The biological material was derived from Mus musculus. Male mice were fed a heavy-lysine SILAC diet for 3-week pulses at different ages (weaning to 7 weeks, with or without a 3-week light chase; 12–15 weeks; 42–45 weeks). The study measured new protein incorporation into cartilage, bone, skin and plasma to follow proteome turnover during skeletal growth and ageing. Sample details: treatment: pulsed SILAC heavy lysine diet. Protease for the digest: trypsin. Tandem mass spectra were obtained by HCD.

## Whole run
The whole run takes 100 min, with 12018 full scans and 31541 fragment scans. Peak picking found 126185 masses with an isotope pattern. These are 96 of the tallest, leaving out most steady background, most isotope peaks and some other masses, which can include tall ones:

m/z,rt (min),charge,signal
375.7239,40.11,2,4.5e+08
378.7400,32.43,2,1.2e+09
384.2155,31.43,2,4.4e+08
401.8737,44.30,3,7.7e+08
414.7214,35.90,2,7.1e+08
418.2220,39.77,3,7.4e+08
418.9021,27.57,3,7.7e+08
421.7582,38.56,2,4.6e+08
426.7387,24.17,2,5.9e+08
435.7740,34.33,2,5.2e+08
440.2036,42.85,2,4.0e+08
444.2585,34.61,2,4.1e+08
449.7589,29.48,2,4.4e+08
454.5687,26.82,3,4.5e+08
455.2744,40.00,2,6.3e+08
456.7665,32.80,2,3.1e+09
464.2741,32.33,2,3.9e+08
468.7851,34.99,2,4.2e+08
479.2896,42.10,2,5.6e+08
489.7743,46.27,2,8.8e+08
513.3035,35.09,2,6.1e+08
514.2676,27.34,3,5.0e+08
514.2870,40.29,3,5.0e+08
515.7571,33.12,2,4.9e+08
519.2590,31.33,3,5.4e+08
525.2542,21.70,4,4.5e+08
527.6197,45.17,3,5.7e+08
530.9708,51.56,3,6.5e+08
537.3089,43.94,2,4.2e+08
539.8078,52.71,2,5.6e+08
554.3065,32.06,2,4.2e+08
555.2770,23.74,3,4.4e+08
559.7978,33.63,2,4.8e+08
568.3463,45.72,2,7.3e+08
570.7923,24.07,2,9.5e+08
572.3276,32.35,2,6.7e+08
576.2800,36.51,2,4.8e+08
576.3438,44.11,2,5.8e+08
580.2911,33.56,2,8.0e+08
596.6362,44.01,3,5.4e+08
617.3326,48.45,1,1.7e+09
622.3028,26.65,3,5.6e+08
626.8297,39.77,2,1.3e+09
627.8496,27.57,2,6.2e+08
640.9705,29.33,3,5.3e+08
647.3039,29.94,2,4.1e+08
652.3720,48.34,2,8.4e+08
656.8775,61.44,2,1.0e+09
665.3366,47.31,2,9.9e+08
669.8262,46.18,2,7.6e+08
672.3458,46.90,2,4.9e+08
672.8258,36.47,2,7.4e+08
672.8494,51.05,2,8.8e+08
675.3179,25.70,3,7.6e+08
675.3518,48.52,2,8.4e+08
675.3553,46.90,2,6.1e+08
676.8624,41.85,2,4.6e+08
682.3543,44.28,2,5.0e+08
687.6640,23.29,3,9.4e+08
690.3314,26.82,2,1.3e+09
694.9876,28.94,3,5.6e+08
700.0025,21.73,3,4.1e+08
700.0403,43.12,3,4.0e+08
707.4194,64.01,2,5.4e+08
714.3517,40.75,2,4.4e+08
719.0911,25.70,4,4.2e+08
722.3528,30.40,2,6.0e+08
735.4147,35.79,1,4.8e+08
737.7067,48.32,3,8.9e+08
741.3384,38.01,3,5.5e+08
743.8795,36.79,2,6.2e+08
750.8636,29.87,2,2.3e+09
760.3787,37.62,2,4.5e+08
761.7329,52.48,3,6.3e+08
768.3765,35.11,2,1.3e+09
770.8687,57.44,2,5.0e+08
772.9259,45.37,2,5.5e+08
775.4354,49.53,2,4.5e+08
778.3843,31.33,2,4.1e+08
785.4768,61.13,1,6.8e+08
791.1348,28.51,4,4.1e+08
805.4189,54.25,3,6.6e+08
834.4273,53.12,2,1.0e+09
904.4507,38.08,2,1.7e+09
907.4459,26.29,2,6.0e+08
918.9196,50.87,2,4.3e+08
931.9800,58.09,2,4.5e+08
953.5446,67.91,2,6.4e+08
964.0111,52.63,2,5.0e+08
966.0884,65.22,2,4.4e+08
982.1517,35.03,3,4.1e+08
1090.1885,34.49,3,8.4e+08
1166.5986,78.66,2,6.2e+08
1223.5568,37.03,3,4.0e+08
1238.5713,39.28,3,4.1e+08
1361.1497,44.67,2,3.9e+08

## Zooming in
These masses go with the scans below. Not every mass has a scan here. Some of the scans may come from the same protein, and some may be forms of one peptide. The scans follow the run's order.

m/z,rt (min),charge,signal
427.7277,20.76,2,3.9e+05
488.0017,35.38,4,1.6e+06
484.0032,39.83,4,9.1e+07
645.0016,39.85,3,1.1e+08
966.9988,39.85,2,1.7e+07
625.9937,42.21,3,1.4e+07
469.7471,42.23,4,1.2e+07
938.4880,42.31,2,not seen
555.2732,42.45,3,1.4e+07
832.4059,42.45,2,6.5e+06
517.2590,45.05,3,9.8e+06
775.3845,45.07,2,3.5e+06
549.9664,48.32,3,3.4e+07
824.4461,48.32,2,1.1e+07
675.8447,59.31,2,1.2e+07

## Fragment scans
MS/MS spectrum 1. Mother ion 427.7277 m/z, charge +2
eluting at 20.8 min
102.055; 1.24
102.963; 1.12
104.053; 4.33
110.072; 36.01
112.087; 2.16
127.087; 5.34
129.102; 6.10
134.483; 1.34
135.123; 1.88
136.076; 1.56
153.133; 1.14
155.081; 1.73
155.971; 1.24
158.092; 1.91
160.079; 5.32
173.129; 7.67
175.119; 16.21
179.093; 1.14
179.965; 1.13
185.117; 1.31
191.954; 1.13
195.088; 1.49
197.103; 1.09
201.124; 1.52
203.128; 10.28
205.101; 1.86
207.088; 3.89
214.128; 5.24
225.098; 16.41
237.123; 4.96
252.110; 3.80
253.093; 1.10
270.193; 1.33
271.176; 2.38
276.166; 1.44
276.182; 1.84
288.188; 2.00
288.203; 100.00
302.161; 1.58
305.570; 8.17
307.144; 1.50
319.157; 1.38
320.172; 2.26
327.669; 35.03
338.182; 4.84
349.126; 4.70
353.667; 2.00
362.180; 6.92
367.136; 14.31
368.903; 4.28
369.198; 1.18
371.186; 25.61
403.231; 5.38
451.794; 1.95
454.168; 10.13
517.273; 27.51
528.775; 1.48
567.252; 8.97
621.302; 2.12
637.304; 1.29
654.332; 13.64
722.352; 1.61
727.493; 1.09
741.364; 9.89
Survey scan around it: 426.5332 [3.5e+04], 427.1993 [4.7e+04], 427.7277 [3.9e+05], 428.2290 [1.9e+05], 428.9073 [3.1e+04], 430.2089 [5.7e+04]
Sequence: LSHNDIR (prob. 99%)
Source protein: Chondroadherin (Chad, O55226)
Fragment annotation: 288.203 = y2 | 110.072 = imm. H | 327.669 = y5^2 | 517.273 = y4 | 371.186 = y6^2 | 225.098 = int. SH | 175.119 = y1 | 367.136 = int. HND | 654.332 = y5 | 454.168 = int. SHND | 741.364 = y6 | 567.252 = b5 | 173.129 = a2 | 362.180 = y6-H2O^2 | 403.231 = y3 | 338.182 = b3 | 207.088 = int. SH-H2O | 252.110 = int. HN | 271.176 = y2-NH3 | 320.172 = b3-H2O | 112.087 = imm. R-NH3 | 158.092 = y1-NH3 | 201.124 = b2 | 319.157 = y5-NH3^2 | 270.193 = y2-H2O | 637.304 = y5-NH3 | 197.103 = int. SH-CO

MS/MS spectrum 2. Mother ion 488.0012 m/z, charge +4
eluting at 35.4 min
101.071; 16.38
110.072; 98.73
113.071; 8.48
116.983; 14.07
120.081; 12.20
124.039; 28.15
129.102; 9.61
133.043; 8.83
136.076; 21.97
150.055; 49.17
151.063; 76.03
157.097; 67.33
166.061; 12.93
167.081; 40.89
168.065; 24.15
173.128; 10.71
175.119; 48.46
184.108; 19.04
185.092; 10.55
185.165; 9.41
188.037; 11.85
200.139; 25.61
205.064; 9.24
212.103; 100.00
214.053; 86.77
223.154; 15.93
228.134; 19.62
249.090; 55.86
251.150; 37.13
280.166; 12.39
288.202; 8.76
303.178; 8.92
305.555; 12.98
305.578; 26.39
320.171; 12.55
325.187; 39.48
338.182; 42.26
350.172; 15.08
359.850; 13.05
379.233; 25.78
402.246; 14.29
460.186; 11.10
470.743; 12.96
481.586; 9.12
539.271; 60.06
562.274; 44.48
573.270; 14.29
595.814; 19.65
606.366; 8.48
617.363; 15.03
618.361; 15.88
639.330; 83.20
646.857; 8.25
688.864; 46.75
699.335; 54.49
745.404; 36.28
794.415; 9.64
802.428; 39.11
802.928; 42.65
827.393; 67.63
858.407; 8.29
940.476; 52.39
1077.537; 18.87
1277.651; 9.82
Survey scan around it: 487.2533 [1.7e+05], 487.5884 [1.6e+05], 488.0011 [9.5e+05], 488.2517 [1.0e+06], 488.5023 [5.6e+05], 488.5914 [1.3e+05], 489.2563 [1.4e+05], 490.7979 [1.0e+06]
Sequence: TM(+15.99)PNLVSLHLQHC(+57.02)NIR (prob. 99%)
Source protein: Chondroadherin (Chad, O55226)
Fragment annotation: 212.103 = int. PN | 110.072 = imm. H | 639.330 = y10^2 | 827.393 = y6 | 539.271 = y8^2 | 249.090 = b2 | 699.335 = y5 | 940.476 = y7 | 175.119 = y1 | 688.864 = y11^2 | 562.274 = y4 | 802.928 = y13^2 iso1 | 338.182 = int. SLH | 325.187 = int. PNL | 802.428 = y13^2 | 251.150 = int. LH | 745.404 = y12^2 | 200.139 = int. NL-CO | 595.814 = y9^2 | 228.134 = int. NL | 184.108 = int. PN-CO | 1077.537 = y8 | 101.071 = imm. Q | 223.154 = int. LH-CO | 350.172 = y5^2 | 402.246 = y3 | 573.270 = b5 | 359.850 = y8^3 | 470.743 = y7^2 | 320.171 = int. SLH-H2O | 460.186 = b4 | 185.092 = b2-CH4SO | 1277.651 = y10 | 133.043 = imm. C(cam) | 288.202 = y2

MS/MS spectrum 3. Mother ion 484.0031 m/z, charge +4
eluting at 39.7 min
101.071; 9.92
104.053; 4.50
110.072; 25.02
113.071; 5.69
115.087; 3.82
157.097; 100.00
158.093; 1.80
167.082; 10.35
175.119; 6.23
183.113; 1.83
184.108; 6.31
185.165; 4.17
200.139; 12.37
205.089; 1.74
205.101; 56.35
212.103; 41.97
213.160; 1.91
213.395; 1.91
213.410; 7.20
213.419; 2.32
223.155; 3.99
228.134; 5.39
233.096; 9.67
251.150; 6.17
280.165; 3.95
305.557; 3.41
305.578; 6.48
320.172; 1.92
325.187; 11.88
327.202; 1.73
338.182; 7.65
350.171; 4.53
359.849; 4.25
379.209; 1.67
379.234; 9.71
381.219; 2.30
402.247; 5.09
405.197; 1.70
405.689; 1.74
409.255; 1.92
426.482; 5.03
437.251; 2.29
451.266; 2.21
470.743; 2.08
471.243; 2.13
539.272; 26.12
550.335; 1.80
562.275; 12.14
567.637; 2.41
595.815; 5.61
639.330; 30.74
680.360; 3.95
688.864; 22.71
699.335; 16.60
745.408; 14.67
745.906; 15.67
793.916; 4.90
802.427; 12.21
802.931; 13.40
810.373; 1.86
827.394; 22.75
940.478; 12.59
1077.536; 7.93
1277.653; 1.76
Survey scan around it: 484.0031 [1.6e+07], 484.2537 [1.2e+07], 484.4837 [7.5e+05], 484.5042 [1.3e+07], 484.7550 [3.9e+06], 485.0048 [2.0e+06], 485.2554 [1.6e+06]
Compared with scan 2, this peptide measures about 15.99 Da lighter. The peaks in common include scan 2's y8^2, y8^3, y9^2, y10, y10^2, y11^2, y12^2 and y13^2. Shifted by that mass: that scan's b2 to 233.096.
Sequence: TMPNLVSLHLQHC(+57.02)NIR (prob. 99%)
Source protein: Chondroadherin (Chad, O55226)
Fragment annotation: 205.101 = a2 | 212.103 = int. PN | 639.330 = y10^2 | 539.272 = y8^2 | 110.072 = imm. H | 827.394 = y6 | 688.864 = y11^2 | 699.335 = y5 | 745.906 = y12^2 iso1 | 745.408 = y12^2 | 802.931 = y13^2 iso1 | 940.478 = y7 | 200.139 = int. NL-CO | 802.427 = y13^2 | 562.275 = y4 | 325.187 = int. PNL | 101.071 = imm. Q | 233.096 = b2 | 1077.536 = y8 | 338.182 = int. SLH | 184.108 = int. PN-CO | 175.119 = y1 | 251.150 = int. LH | 595.815 = y9^2 | 228.134 = int. NL | 402.247 = y3 | 793.916 = y13-NH3^2 | 350.171 = y5^2 | 104.053 = imm. M | 359.849 = y8^3 | 185.165 = int. LV-CO | 223.155 = int. LH-CO | 567.637 = y14^3 | 437.251 = int. VSLH | 451.266 = int. SLHL | 471.243 = y7^2 iso1 | 470.743 = y7^2 | 320.172 = int. SLH-H2O | 213.160 = int. LV | 810.373 = y6-NH3 | 158.093 = y1-NH3 | 1277.653 = y10 | 405.689 = y6-NH3^2 | 327.202 = int. NLV | 379.209 = int. HLQ

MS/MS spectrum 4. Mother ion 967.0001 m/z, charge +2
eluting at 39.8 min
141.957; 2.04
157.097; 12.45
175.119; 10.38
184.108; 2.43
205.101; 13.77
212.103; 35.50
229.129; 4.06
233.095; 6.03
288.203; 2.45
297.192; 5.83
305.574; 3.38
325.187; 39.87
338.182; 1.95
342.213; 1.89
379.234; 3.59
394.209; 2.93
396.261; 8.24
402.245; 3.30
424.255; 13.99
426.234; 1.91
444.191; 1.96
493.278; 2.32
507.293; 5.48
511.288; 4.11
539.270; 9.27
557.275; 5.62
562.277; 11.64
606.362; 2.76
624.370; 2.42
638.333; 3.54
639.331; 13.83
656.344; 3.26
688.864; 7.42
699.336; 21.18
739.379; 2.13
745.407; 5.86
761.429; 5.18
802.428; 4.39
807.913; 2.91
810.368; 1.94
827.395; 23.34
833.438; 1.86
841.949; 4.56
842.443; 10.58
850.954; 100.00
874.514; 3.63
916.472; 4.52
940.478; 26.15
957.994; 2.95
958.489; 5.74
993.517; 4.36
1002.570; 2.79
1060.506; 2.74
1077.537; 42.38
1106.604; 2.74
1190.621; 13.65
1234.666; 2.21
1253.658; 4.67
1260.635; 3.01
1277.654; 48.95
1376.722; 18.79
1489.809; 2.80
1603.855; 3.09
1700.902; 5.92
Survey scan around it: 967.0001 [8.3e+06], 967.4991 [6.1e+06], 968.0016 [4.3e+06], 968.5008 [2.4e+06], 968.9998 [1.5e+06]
The same neutral mass as scan 3, in a different charge state and at about the same time. The peaks in common include scan 3's y7, y8, y8^2, y10, y10^2, y11^2, y12^2 and y13^2.
Sequence: TMPNLVSLHLQHC(+57.02)NIR (prob. 99%)
Source protein: Chondroadherin (Chad, O55226)
Fragment annotation: 850.954 = y14^2 | 1277.654 = y10 | 1077.537 = y8 | 325.187 = int. PNL | 212.103 = int. PN | 940.478 = y7 | 827.395 = y6 | 699.336 = y5 | 1376.722 = y11 | 424.255 = int. PNLV | 639.331 = y10^2 | 205.101 = a2 | 1190.621 = y9 | 562.277 = y4 | 842.443 = y14-NH3^2 | 175.119 = y1 | 539.270 = y8^2 | 688.864 = y11^2 | 233.095 = b2 | 1700.902 = y14 | 745.407 = y12^2 | 958.489 = parent-NH3^2 | 557.275 = b5 | 841.949 = y14-H2O^2 | 916.472 = y15^2 | 802.428 = y13^2 | 993.517 = b9 | 511.288 = int. PNLVS | 638.333 = b6-H2O | 402.245 = y3 | 656.344 = b6 | 1603.855 = y13 | 1260.635 = y10-NH3 | 957.994 = parent-H2O^2 | 1489.809 = y12 | 1106.604 = b10 | 1060.506 = y8-NH3 | 288.203 = y2 | 184.108 = int. PN-CO | 624.370 = int. PNLVSL | 1234.666 = b11 | 444.191 = b4 | 338.182 = int. SLH | 810.368 = y6-NH3

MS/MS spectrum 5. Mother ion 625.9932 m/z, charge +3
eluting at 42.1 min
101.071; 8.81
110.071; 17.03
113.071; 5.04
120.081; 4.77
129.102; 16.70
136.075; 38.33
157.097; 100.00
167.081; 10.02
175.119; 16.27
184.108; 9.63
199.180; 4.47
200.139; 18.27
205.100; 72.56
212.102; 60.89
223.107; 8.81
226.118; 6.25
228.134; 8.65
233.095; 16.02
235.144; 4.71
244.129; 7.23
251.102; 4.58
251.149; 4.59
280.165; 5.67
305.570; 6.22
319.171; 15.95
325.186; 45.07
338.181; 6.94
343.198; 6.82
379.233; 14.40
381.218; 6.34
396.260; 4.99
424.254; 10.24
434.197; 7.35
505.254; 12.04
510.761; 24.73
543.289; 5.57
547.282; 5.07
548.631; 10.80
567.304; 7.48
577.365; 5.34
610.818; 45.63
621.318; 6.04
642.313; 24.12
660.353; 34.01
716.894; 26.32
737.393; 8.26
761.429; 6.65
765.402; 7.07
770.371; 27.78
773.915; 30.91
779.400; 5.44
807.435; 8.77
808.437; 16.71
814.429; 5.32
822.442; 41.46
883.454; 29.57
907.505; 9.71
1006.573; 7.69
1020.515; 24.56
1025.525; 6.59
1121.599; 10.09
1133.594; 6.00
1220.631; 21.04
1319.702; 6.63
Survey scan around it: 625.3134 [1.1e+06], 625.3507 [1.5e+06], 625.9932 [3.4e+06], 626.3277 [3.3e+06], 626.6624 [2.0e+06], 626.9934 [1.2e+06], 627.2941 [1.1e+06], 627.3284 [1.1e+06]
Compared with scan 3, the neutral mass is about 57.03 Da lighter. Recurring here: that scan's b2 and y1. Moved by the same mass: that scan's y4 to 505.254, y5 to 642.313, y6 to 770.371, y7 to 883.454, y8 to 1020.515.
Sequence: TMPNLVSLHLQHCNIR (prob. 99%)
Source protein: Chondroadherin (Chad, O55226)
Fragment annotation: 205.100 = a2 | 212.102 = int. PN | 610.818 = y10^2 | 325.186 = int. PNL | 822.442 = y14^2 | 660.353 = y11^2 | 773.915 = y13^2 | 883.454 = y7 | 770.371 = y6 | 716.894 = y12^2 | 510.761 = y8^2 | 1020.515 = y8 | 642.313 = y5 | 1220.631 = y10 | 200.139 = int. NL-CO | 110.071 = imm. H | 175.119 = y1 | 233.095 = b2 | 505.254 = y4 | 548.631 = y14^3 | 424.254 = int. PNLV | 184.108 = int. PN-CO | 101.071 = imm. Q | 228.134 = int. NL | 567.304 = y9^2 | 765.402 = y13-NH3^2 | 338.181 = int. SLH | 1319.702 = y11 | 1133.594 = y9 | 251.149 = int. LH

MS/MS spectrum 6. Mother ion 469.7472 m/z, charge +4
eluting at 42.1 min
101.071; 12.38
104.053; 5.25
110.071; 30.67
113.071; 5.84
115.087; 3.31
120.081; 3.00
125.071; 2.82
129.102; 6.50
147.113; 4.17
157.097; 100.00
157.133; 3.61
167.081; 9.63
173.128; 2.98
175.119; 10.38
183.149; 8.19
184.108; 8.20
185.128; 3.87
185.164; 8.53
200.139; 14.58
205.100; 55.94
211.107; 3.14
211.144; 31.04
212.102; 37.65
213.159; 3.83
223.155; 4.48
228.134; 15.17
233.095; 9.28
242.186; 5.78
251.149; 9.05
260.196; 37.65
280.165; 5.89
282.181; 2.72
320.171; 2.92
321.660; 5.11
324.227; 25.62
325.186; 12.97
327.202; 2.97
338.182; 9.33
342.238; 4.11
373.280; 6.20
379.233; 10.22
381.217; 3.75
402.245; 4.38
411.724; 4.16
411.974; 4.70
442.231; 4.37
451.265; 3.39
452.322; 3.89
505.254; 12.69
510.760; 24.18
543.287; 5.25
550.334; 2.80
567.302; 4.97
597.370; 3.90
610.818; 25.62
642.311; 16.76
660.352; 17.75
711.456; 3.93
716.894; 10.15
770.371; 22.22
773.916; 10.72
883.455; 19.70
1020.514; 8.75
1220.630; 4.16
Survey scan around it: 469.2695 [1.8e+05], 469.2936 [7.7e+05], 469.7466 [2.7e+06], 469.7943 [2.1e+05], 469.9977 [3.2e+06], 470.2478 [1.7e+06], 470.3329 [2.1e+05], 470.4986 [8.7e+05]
The same neutral mass as scan 5, at another charge and at about the same time. Recurring here: scan 5's y8, y8^2, y9^2, y10, y10^2, y11^2, y12^2 and y13^2.
Sequence: TMPNLVSLHLQHCNIR (prob. 99%)
Source protein: Chondroadherin (Chad, O55226)
Fragment annotation: 205.100 = a2 | 110.071 = imm. H | 610.818 = y10^2 | 510.760 = y8^2 | 770.371 = y6 | 883.455 = y7 | 660.352 = y11^2 | 642.311 = y5 | 325.186 = int. PNL | 505.254 = y4 | 101.071 = imm. Q | 773.916 = y13^2 | 175.119 = y1 | 716.894 = y12^2 | 338.182 = int. SLH | 233.095 = b2 | 1020.514 = y8 | 104.053 = imm. M | 321.660 = y5^2 | 567.302 = y9^2 | 411.974 = y14^4 iso1 | 402.245 = y3 | 442.231 = y7^2 | 1220.630 = y10 | 411.724 = y14^4 | 451.265 = int. SLHL | 327.202 = int. NLV | 320.171 = int. SLH-H2O

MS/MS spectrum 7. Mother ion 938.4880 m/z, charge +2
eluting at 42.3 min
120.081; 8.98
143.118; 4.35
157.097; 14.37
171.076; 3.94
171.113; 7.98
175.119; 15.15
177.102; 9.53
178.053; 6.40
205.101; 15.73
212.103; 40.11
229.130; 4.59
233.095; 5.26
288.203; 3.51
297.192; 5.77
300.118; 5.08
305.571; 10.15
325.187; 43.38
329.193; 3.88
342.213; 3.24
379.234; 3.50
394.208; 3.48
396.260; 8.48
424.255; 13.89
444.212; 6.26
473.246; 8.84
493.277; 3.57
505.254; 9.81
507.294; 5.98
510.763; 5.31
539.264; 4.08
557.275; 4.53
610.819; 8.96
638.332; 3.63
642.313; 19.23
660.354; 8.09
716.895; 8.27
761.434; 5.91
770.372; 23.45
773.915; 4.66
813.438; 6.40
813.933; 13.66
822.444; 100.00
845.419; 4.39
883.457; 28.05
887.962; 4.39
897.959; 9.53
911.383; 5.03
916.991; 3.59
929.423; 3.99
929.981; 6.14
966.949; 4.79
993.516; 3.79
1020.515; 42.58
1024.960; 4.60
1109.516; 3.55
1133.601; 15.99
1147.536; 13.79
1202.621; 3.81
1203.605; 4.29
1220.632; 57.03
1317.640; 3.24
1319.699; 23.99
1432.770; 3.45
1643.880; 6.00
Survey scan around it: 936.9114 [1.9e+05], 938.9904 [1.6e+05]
Same neutral mass as scan 6, at another charge and at about the same time. The peaks in common include that scan's y7, y8, y8^2, y10, y10^2, y11^2, y12^2 and y13^2.
Sequence: TMPNLVSLHLQHCNIR (prob. 99%)
Source protein: Chondroadherin (Chad, O55226)
Fragment annotation: 822.444 = y14^2 | 1220.632 = y10 | 325.187 = int. PNL | 1020.515 = y8 | 212.103 = int. PN | 883.457 = y7 | 1319.699 = y11 | 770.372 = y6 | 642.313 = y5 | 1133.601 = y9 | 205.101 = a2 | 175.119 = y1 | 424.255 = int. PNLV | 813.933 = y14-NH3^2 | 505.254 = y4 | 610.819 = y10^2 | 716.895 = y12^2 | 660.354 = y11^2 | 813.438 = y14-H2O^2 | 929.981 = parent-NH3^2 | 1643.880 = y14 | 510.763 = y8^2 | 233.095 = b2 | 773.915 = y13^2 | 557.275 = b5 | 887.962 = y15^2 | 1203.605 = y10-NH3 | 539.264 = b5-H2O | 1202.621 = y10-H2O | 993.516 = b9 | 638.332 = b6-H2O | 288.203 = y2

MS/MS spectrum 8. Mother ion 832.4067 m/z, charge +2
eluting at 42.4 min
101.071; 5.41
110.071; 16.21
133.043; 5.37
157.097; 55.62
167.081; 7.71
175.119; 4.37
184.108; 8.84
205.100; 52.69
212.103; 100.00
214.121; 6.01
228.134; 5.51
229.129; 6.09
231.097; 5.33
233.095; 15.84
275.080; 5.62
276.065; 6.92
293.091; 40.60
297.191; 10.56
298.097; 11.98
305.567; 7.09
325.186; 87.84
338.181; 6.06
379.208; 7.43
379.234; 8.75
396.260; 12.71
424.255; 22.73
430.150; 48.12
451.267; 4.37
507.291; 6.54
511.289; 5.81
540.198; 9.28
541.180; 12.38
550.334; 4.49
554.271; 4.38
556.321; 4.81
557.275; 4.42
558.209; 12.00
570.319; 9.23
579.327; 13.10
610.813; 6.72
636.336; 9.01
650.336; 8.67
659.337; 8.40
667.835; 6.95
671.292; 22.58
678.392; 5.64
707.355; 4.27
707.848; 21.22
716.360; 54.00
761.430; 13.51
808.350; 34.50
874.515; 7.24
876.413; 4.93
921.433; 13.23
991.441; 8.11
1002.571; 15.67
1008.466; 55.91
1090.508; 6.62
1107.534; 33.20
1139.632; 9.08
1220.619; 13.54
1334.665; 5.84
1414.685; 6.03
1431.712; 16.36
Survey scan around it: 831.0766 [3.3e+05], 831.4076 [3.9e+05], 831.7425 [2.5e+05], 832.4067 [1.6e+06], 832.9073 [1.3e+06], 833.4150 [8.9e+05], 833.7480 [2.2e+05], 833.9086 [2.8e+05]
Against scan 5, the neutral mass is about 212.16 Da lighter. Recurring here: scan 5's b2. Moved by the same mass: scan 5's y4 to 293.091 (y2 here), y5 to 430.150 (y3 here), y6 to 558.209 (y4 here), y7 to 671.292 (y5 here), y8 to 808.350 (y6 here).
Sequence: TMPNLVSLHLQHC(+57.02)N (prob. 99%)
Source protein: Chondroadherin (Chad, O55226)
Fragment annotation: 212.103 = int. PN | 325.186 = int. PNL | 1008.466 = y8 | 716.360 = y12^2 | 205.100 = a2 | 430.150 = y3 | 293.091 = y2 | 808.350 = y6 | 1107.534 = y9 | 424.255 = int. PNLV | 671.292 = y5 | 707.848 = y12-NH3^2 | 1431.712 = y12 | 110.071 = imm. H | 233.095 = b2 | 1220.619 = y10 | 921.433 = y7 | 541.180 = y4-NH3 | 558.209 = y4 | 298.097 = int. HC(+57.02) | 540.198 = y4-H2O | 184.108 = int. PN-CO | 991.441 = y8-NH3 | 379.208 = int. HLQ | 667.835 = y11^2 | 276.065 = y2-NH3 | 610.813 = y10^2 | 1090.508 = y9-NH3 | 338.181 = int. SLH | 1414.685 = y12-NH3 | 1334.665 = y11 | 511.289 = int. PNLVS | 275.080 = y2-H2O | 228.134 = int. NL | 101.071 = imm. Q | 133.043 = imm. C(cam) | 557.275 = b5 | 554.271 = y9^2 | 451.267 = int. SLHL | 707.355 = y12-H2O^2

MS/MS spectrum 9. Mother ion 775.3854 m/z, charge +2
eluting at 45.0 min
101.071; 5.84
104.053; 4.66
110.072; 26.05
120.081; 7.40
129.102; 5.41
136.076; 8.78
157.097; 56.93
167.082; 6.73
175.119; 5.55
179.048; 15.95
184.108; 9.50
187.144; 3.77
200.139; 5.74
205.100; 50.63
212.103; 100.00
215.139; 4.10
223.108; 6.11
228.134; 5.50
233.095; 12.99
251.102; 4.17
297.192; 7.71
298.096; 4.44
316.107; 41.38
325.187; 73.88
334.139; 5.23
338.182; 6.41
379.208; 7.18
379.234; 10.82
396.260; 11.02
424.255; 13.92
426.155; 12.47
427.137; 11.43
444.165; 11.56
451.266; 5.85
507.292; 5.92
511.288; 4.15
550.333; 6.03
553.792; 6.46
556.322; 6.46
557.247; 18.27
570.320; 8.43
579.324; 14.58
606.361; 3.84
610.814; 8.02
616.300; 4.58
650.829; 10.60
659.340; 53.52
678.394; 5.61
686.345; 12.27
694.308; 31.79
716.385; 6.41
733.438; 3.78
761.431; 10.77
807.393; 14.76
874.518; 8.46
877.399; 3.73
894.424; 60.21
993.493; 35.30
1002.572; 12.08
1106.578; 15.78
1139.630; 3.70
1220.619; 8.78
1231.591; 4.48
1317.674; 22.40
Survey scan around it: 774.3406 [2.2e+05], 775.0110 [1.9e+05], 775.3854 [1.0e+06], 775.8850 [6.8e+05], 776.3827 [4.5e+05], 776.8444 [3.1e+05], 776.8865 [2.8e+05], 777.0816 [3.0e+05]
Relative to scan 8, the neutral mass is about 114.04 Da lighter. The peaks in common include that scan's b2. Moved by the same mass: scan 8's y2 to 179.048 (y1 here), y3 to 316.107 (y2 here), y4 to 444.165 (y3 here), y5 to 557.247 (y4 here), y6 to 694.308 (y5 here).
Sequence: TMPNLVSLHLQHC(+57.02) (prob. 99%)
Source protein: Chondroadherin (Chad, O55226)
Fragment annotation: 212.103 = int. PN | 325.187 = int. PNL | 894.424 = y7 | 659.340 = y11^2 | 205.100 = a2 | 316.107 = y2 | 694.308 = y5 | 110.072 = imm. H | 1317.674 = y11 | 557.247 = y4 | 179.048 = y1 | 807.393 = y6 | 424.255 = int. PNLV | 233.095 = b2 | 426.155 = y3-H2O | 444.165 = y3 | 427.137 = y3-NH3 | 650.829 = y11-NH3^2 | 184.108 = int. PN-CO | 1220.619 = y10 | 610.814 = y10^2 | 379.208 = int. HLQ | 338.182 = int. SLH | 451.266 = int. SLHL | 101.071 = imm. Q | 200.139 = int. NL-CO | 228.134 = int. NL | 104.053 = imm. M | 298.096 = y2-H2O | 511.288 = int. PNLVS | 877.399 = y7-NH3

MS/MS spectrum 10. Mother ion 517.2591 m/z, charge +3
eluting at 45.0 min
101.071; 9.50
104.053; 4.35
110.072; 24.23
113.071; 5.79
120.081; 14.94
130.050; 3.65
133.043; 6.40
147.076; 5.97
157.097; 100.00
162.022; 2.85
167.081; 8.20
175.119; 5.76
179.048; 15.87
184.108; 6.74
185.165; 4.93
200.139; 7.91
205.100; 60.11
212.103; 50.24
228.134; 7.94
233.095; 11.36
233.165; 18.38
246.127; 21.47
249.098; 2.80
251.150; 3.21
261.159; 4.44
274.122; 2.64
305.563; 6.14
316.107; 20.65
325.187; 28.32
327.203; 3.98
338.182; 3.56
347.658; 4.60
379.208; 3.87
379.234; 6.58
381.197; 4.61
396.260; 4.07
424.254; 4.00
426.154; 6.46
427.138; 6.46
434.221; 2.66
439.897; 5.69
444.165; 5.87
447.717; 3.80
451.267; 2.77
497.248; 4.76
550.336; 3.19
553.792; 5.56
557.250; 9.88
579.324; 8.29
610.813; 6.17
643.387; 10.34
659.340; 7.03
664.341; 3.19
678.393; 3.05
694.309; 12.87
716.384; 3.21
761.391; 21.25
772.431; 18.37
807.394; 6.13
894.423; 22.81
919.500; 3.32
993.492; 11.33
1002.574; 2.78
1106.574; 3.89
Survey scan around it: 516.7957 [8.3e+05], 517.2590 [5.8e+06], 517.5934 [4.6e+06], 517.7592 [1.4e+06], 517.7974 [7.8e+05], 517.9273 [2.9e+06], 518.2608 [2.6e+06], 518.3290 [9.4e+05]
The same neutral mass as scan 9, at another charge and at about the same time. The peaks in common include scan 9's y2, y3, y4, y5, y6, y7, y10^2 and y11^2.
Sequence: TMPNLVSLHLQHC(+57.02) (prob. 99%)
Source protein: Chondroadherin (Chad, O55226)
Fragment annotation: 205.100 = a2 | 325.187 = int. PNL | 110.072 = imm. H | 894.423 = y7 | 316.107 = y2 | 179.048 = y1 | 694.309 = y5 | 233.095 = b2 | 557.250 = y4 | 101.071 = imm. Q | 659.340 = y11^2 | 426.154 = y3-H2O | 427.138 = y3-NH3 | 133.043 = imm. C(cam) | 610.813 = y10^2 | 807.394 = y6 | 444.165 = y3 | 439.897 = y11^3 | 347.658 = y5^2 | 104.053 = imm. M | 424.254 = int. PNLV | 327.203 = int. NLV | 379.208 = int. HLQ | 447.717 = y7^2 | 338.182 = int. SLH | 451.267 = int. SLHL

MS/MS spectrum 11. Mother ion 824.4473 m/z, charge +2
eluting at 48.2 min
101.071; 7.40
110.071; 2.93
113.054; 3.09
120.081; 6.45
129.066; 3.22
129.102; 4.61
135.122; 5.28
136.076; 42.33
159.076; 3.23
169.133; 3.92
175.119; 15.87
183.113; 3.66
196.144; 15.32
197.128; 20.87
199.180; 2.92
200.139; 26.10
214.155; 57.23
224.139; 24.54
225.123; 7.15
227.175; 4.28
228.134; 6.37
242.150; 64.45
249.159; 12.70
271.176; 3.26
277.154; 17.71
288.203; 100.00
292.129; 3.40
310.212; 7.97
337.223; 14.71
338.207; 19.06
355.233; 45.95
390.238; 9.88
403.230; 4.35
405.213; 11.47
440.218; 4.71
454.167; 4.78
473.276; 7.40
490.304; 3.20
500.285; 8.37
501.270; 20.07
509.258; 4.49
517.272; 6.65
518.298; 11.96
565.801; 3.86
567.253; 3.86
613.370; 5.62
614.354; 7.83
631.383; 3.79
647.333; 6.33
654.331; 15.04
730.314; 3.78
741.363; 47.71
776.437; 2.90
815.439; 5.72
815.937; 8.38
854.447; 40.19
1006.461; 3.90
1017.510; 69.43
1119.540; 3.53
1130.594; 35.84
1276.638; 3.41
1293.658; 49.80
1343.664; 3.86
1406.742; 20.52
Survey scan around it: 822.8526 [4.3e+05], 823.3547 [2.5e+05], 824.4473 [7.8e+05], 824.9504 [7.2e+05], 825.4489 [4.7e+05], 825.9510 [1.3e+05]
Compared with scan 1, this peptide measures about 793.44 Da heavier. Shared peaks include scan 1's y1, y2, y3, y4, y5 and y6.
Sequence: QLIYLYLSHNDIR (prob. 99%)
Source protein: Chondroadherin (Chad, O55226)
Fragment annotation: 288.203 = y2 | 1017.510 = y8 | 242.150 = b2 | 214.155 = a2 | 1293.658 = y10 | 741.363 = y6 | 355.233 = b3 | 136.076 = imm. Y | 854.447 = y7 | 1130.594 = y9 | 224.139 = b2-H2O | 1406.742 = y11 | 501.270 = b4-NH3 | 338.207 = b3-NH3 | 277.154 = int. IY | 175.119 = y1 | 654.331 = y5 | 337.223 = b3-H2O | 249.159 = int. IY-CO | 518.298 = b4 | 390.238 = int. LIY | 815.937 = parent-NH3^2 | 500.285 = b4-H2O | 614.354 = b5-NH3 | 101.071 = a1 | 225.123 = b2-NH3 | 517.272 = y4 | 647.333 = y10^2 | 815.439 = parent-H2O^2 | 613.370 = b5-H2O | 454.167 = int. SHND | 440.218 = int. YLY | 509.258 = y8^2 | 403.230 = y3 | 227.175 = int. LI | 565.801 = y9^2 | 1343.664 = b11-NH3 | 631.383 = b5 | 1276.638 = y10-NH3 | 271.176 = y2-NH3 | 490.304 = a4 | 110.071 = imm. H | 199.180 = int. LI-CO | 776.437 = b6-H2O

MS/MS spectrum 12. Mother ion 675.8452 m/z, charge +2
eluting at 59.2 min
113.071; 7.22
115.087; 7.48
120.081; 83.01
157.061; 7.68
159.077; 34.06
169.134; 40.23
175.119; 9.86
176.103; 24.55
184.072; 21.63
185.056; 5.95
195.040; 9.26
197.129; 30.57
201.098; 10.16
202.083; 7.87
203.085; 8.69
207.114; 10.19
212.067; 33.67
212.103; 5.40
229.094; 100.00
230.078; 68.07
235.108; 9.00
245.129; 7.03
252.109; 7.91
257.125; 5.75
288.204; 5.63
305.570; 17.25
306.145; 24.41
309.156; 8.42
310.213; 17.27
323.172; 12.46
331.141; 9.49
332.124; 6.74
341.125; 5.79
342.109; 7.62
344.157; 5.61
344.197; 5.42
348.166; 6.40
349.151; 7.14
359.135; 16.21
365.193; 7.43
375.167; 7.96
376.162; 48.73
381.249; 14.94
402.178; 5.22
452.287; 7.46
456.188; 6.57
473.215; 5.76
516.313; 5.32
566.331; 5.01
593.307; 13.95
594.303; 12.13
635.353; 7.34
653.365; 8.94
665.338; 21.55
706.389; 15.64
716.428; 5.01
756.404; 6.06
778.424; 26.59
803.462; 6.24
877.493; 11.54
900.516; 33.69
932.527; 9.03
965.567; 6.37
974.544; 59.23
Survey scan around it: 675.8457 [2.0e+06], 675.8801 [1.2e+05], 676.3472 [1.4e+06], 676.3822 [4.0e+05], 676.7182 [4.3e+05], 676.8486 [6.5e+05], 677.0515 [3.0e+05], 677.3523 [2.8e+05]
Sequence: NNFPVLAANSFR selected as M+1 (prob. 50%); or NN(+0.98)FPVLAANSFR (prob. 20%); or N(+0.98)NFPVLAANSFR (prob. 15%)
Source protein: Chondroadherin (Chad, O55226)
Fragment annotation, assuming the first: 229.094 = b2 | 120.081 = imm. F | 974.544 = y9 | 376.162 = b3 | 169.134 = int. PV-CO | 212.067 = b2-NH3 | 197.129 = int. PV | 778.424 = y7 | 184.072 = int. NS-H2O | 665.338 = y6 | 310.213 = int. PVL | 359.135 = b3-NH3 | 381.249 = int. PVLA | 594.303 = y5 | 877.493 = y8 | 207.114 = int. SF-CO | 201.098 = a2 | 175.119 = y1 | 331.141 = int. NSF-H2O | 235.108 = int. SF | 202.083 = int. NS | 452.287 = int. PVLAA | 349.151 = int. NSF | 245.129 = int. FP | 456.188 = b4-NH3 | 348.166 = a3 | 756.404 = b7 | 473.215 = b4 | 257.125 = int. AAN | 344.157 = int. AANS | 344.197 = int. FPV | 566.331 = int. PVLAAN

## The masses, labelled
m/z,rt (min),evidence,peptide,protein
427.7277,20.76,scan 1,LSHNDIR,Chad
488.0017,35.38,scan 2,TM(+15.99)PNLVSLHLQHC(+57.02)NIR,Chad
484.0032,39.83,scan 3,TMPNLVSLHLQHC(+57.02)NIR,Chad
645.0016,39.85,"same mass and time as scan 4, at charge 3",TMPNLVSLHLQHC(+57.02)NIR,Chad
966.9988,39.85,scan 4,TMPNLVSLHLQHC(+57.02)NIR,Chad
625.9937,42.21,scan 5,TMPNLVSLHLQHCNIR,Chad
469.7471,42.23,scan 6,TMPNLVSLHLQHCNIR,Chad
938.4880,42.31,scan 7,TMPNLVSLHLQHCNIR,Chad
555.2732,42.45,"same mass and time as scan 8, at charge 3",TMPNLVSLHLQHC(+57.02)N,Chad
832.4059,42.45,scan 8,TMPNLVSLHLQHC(+57.02)N,Chad
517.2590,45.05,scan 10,TMPNLVSLHLQHC(+57.02),Chad
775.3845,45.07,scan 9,TMPNLVSLHLQHC(+57.02),Chad
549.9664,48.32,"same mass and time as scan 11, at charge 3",QLIYLYLSHNDIR,Chad
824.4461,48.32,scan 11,QLIYLYLSHNDIR,Chad
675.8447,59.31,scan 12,NNFPVLAANSFR selected as M+1 (modification uncertain),Chad

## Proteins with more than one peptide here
- Scans 1, 2, 3, 4, 5, 6, 7, 8, 9, 10, 11 and 12: 6 peptides of Chondroadherin (Chad, O55226). These scans cover residues 60-87 and 99-111 of its 358 residues.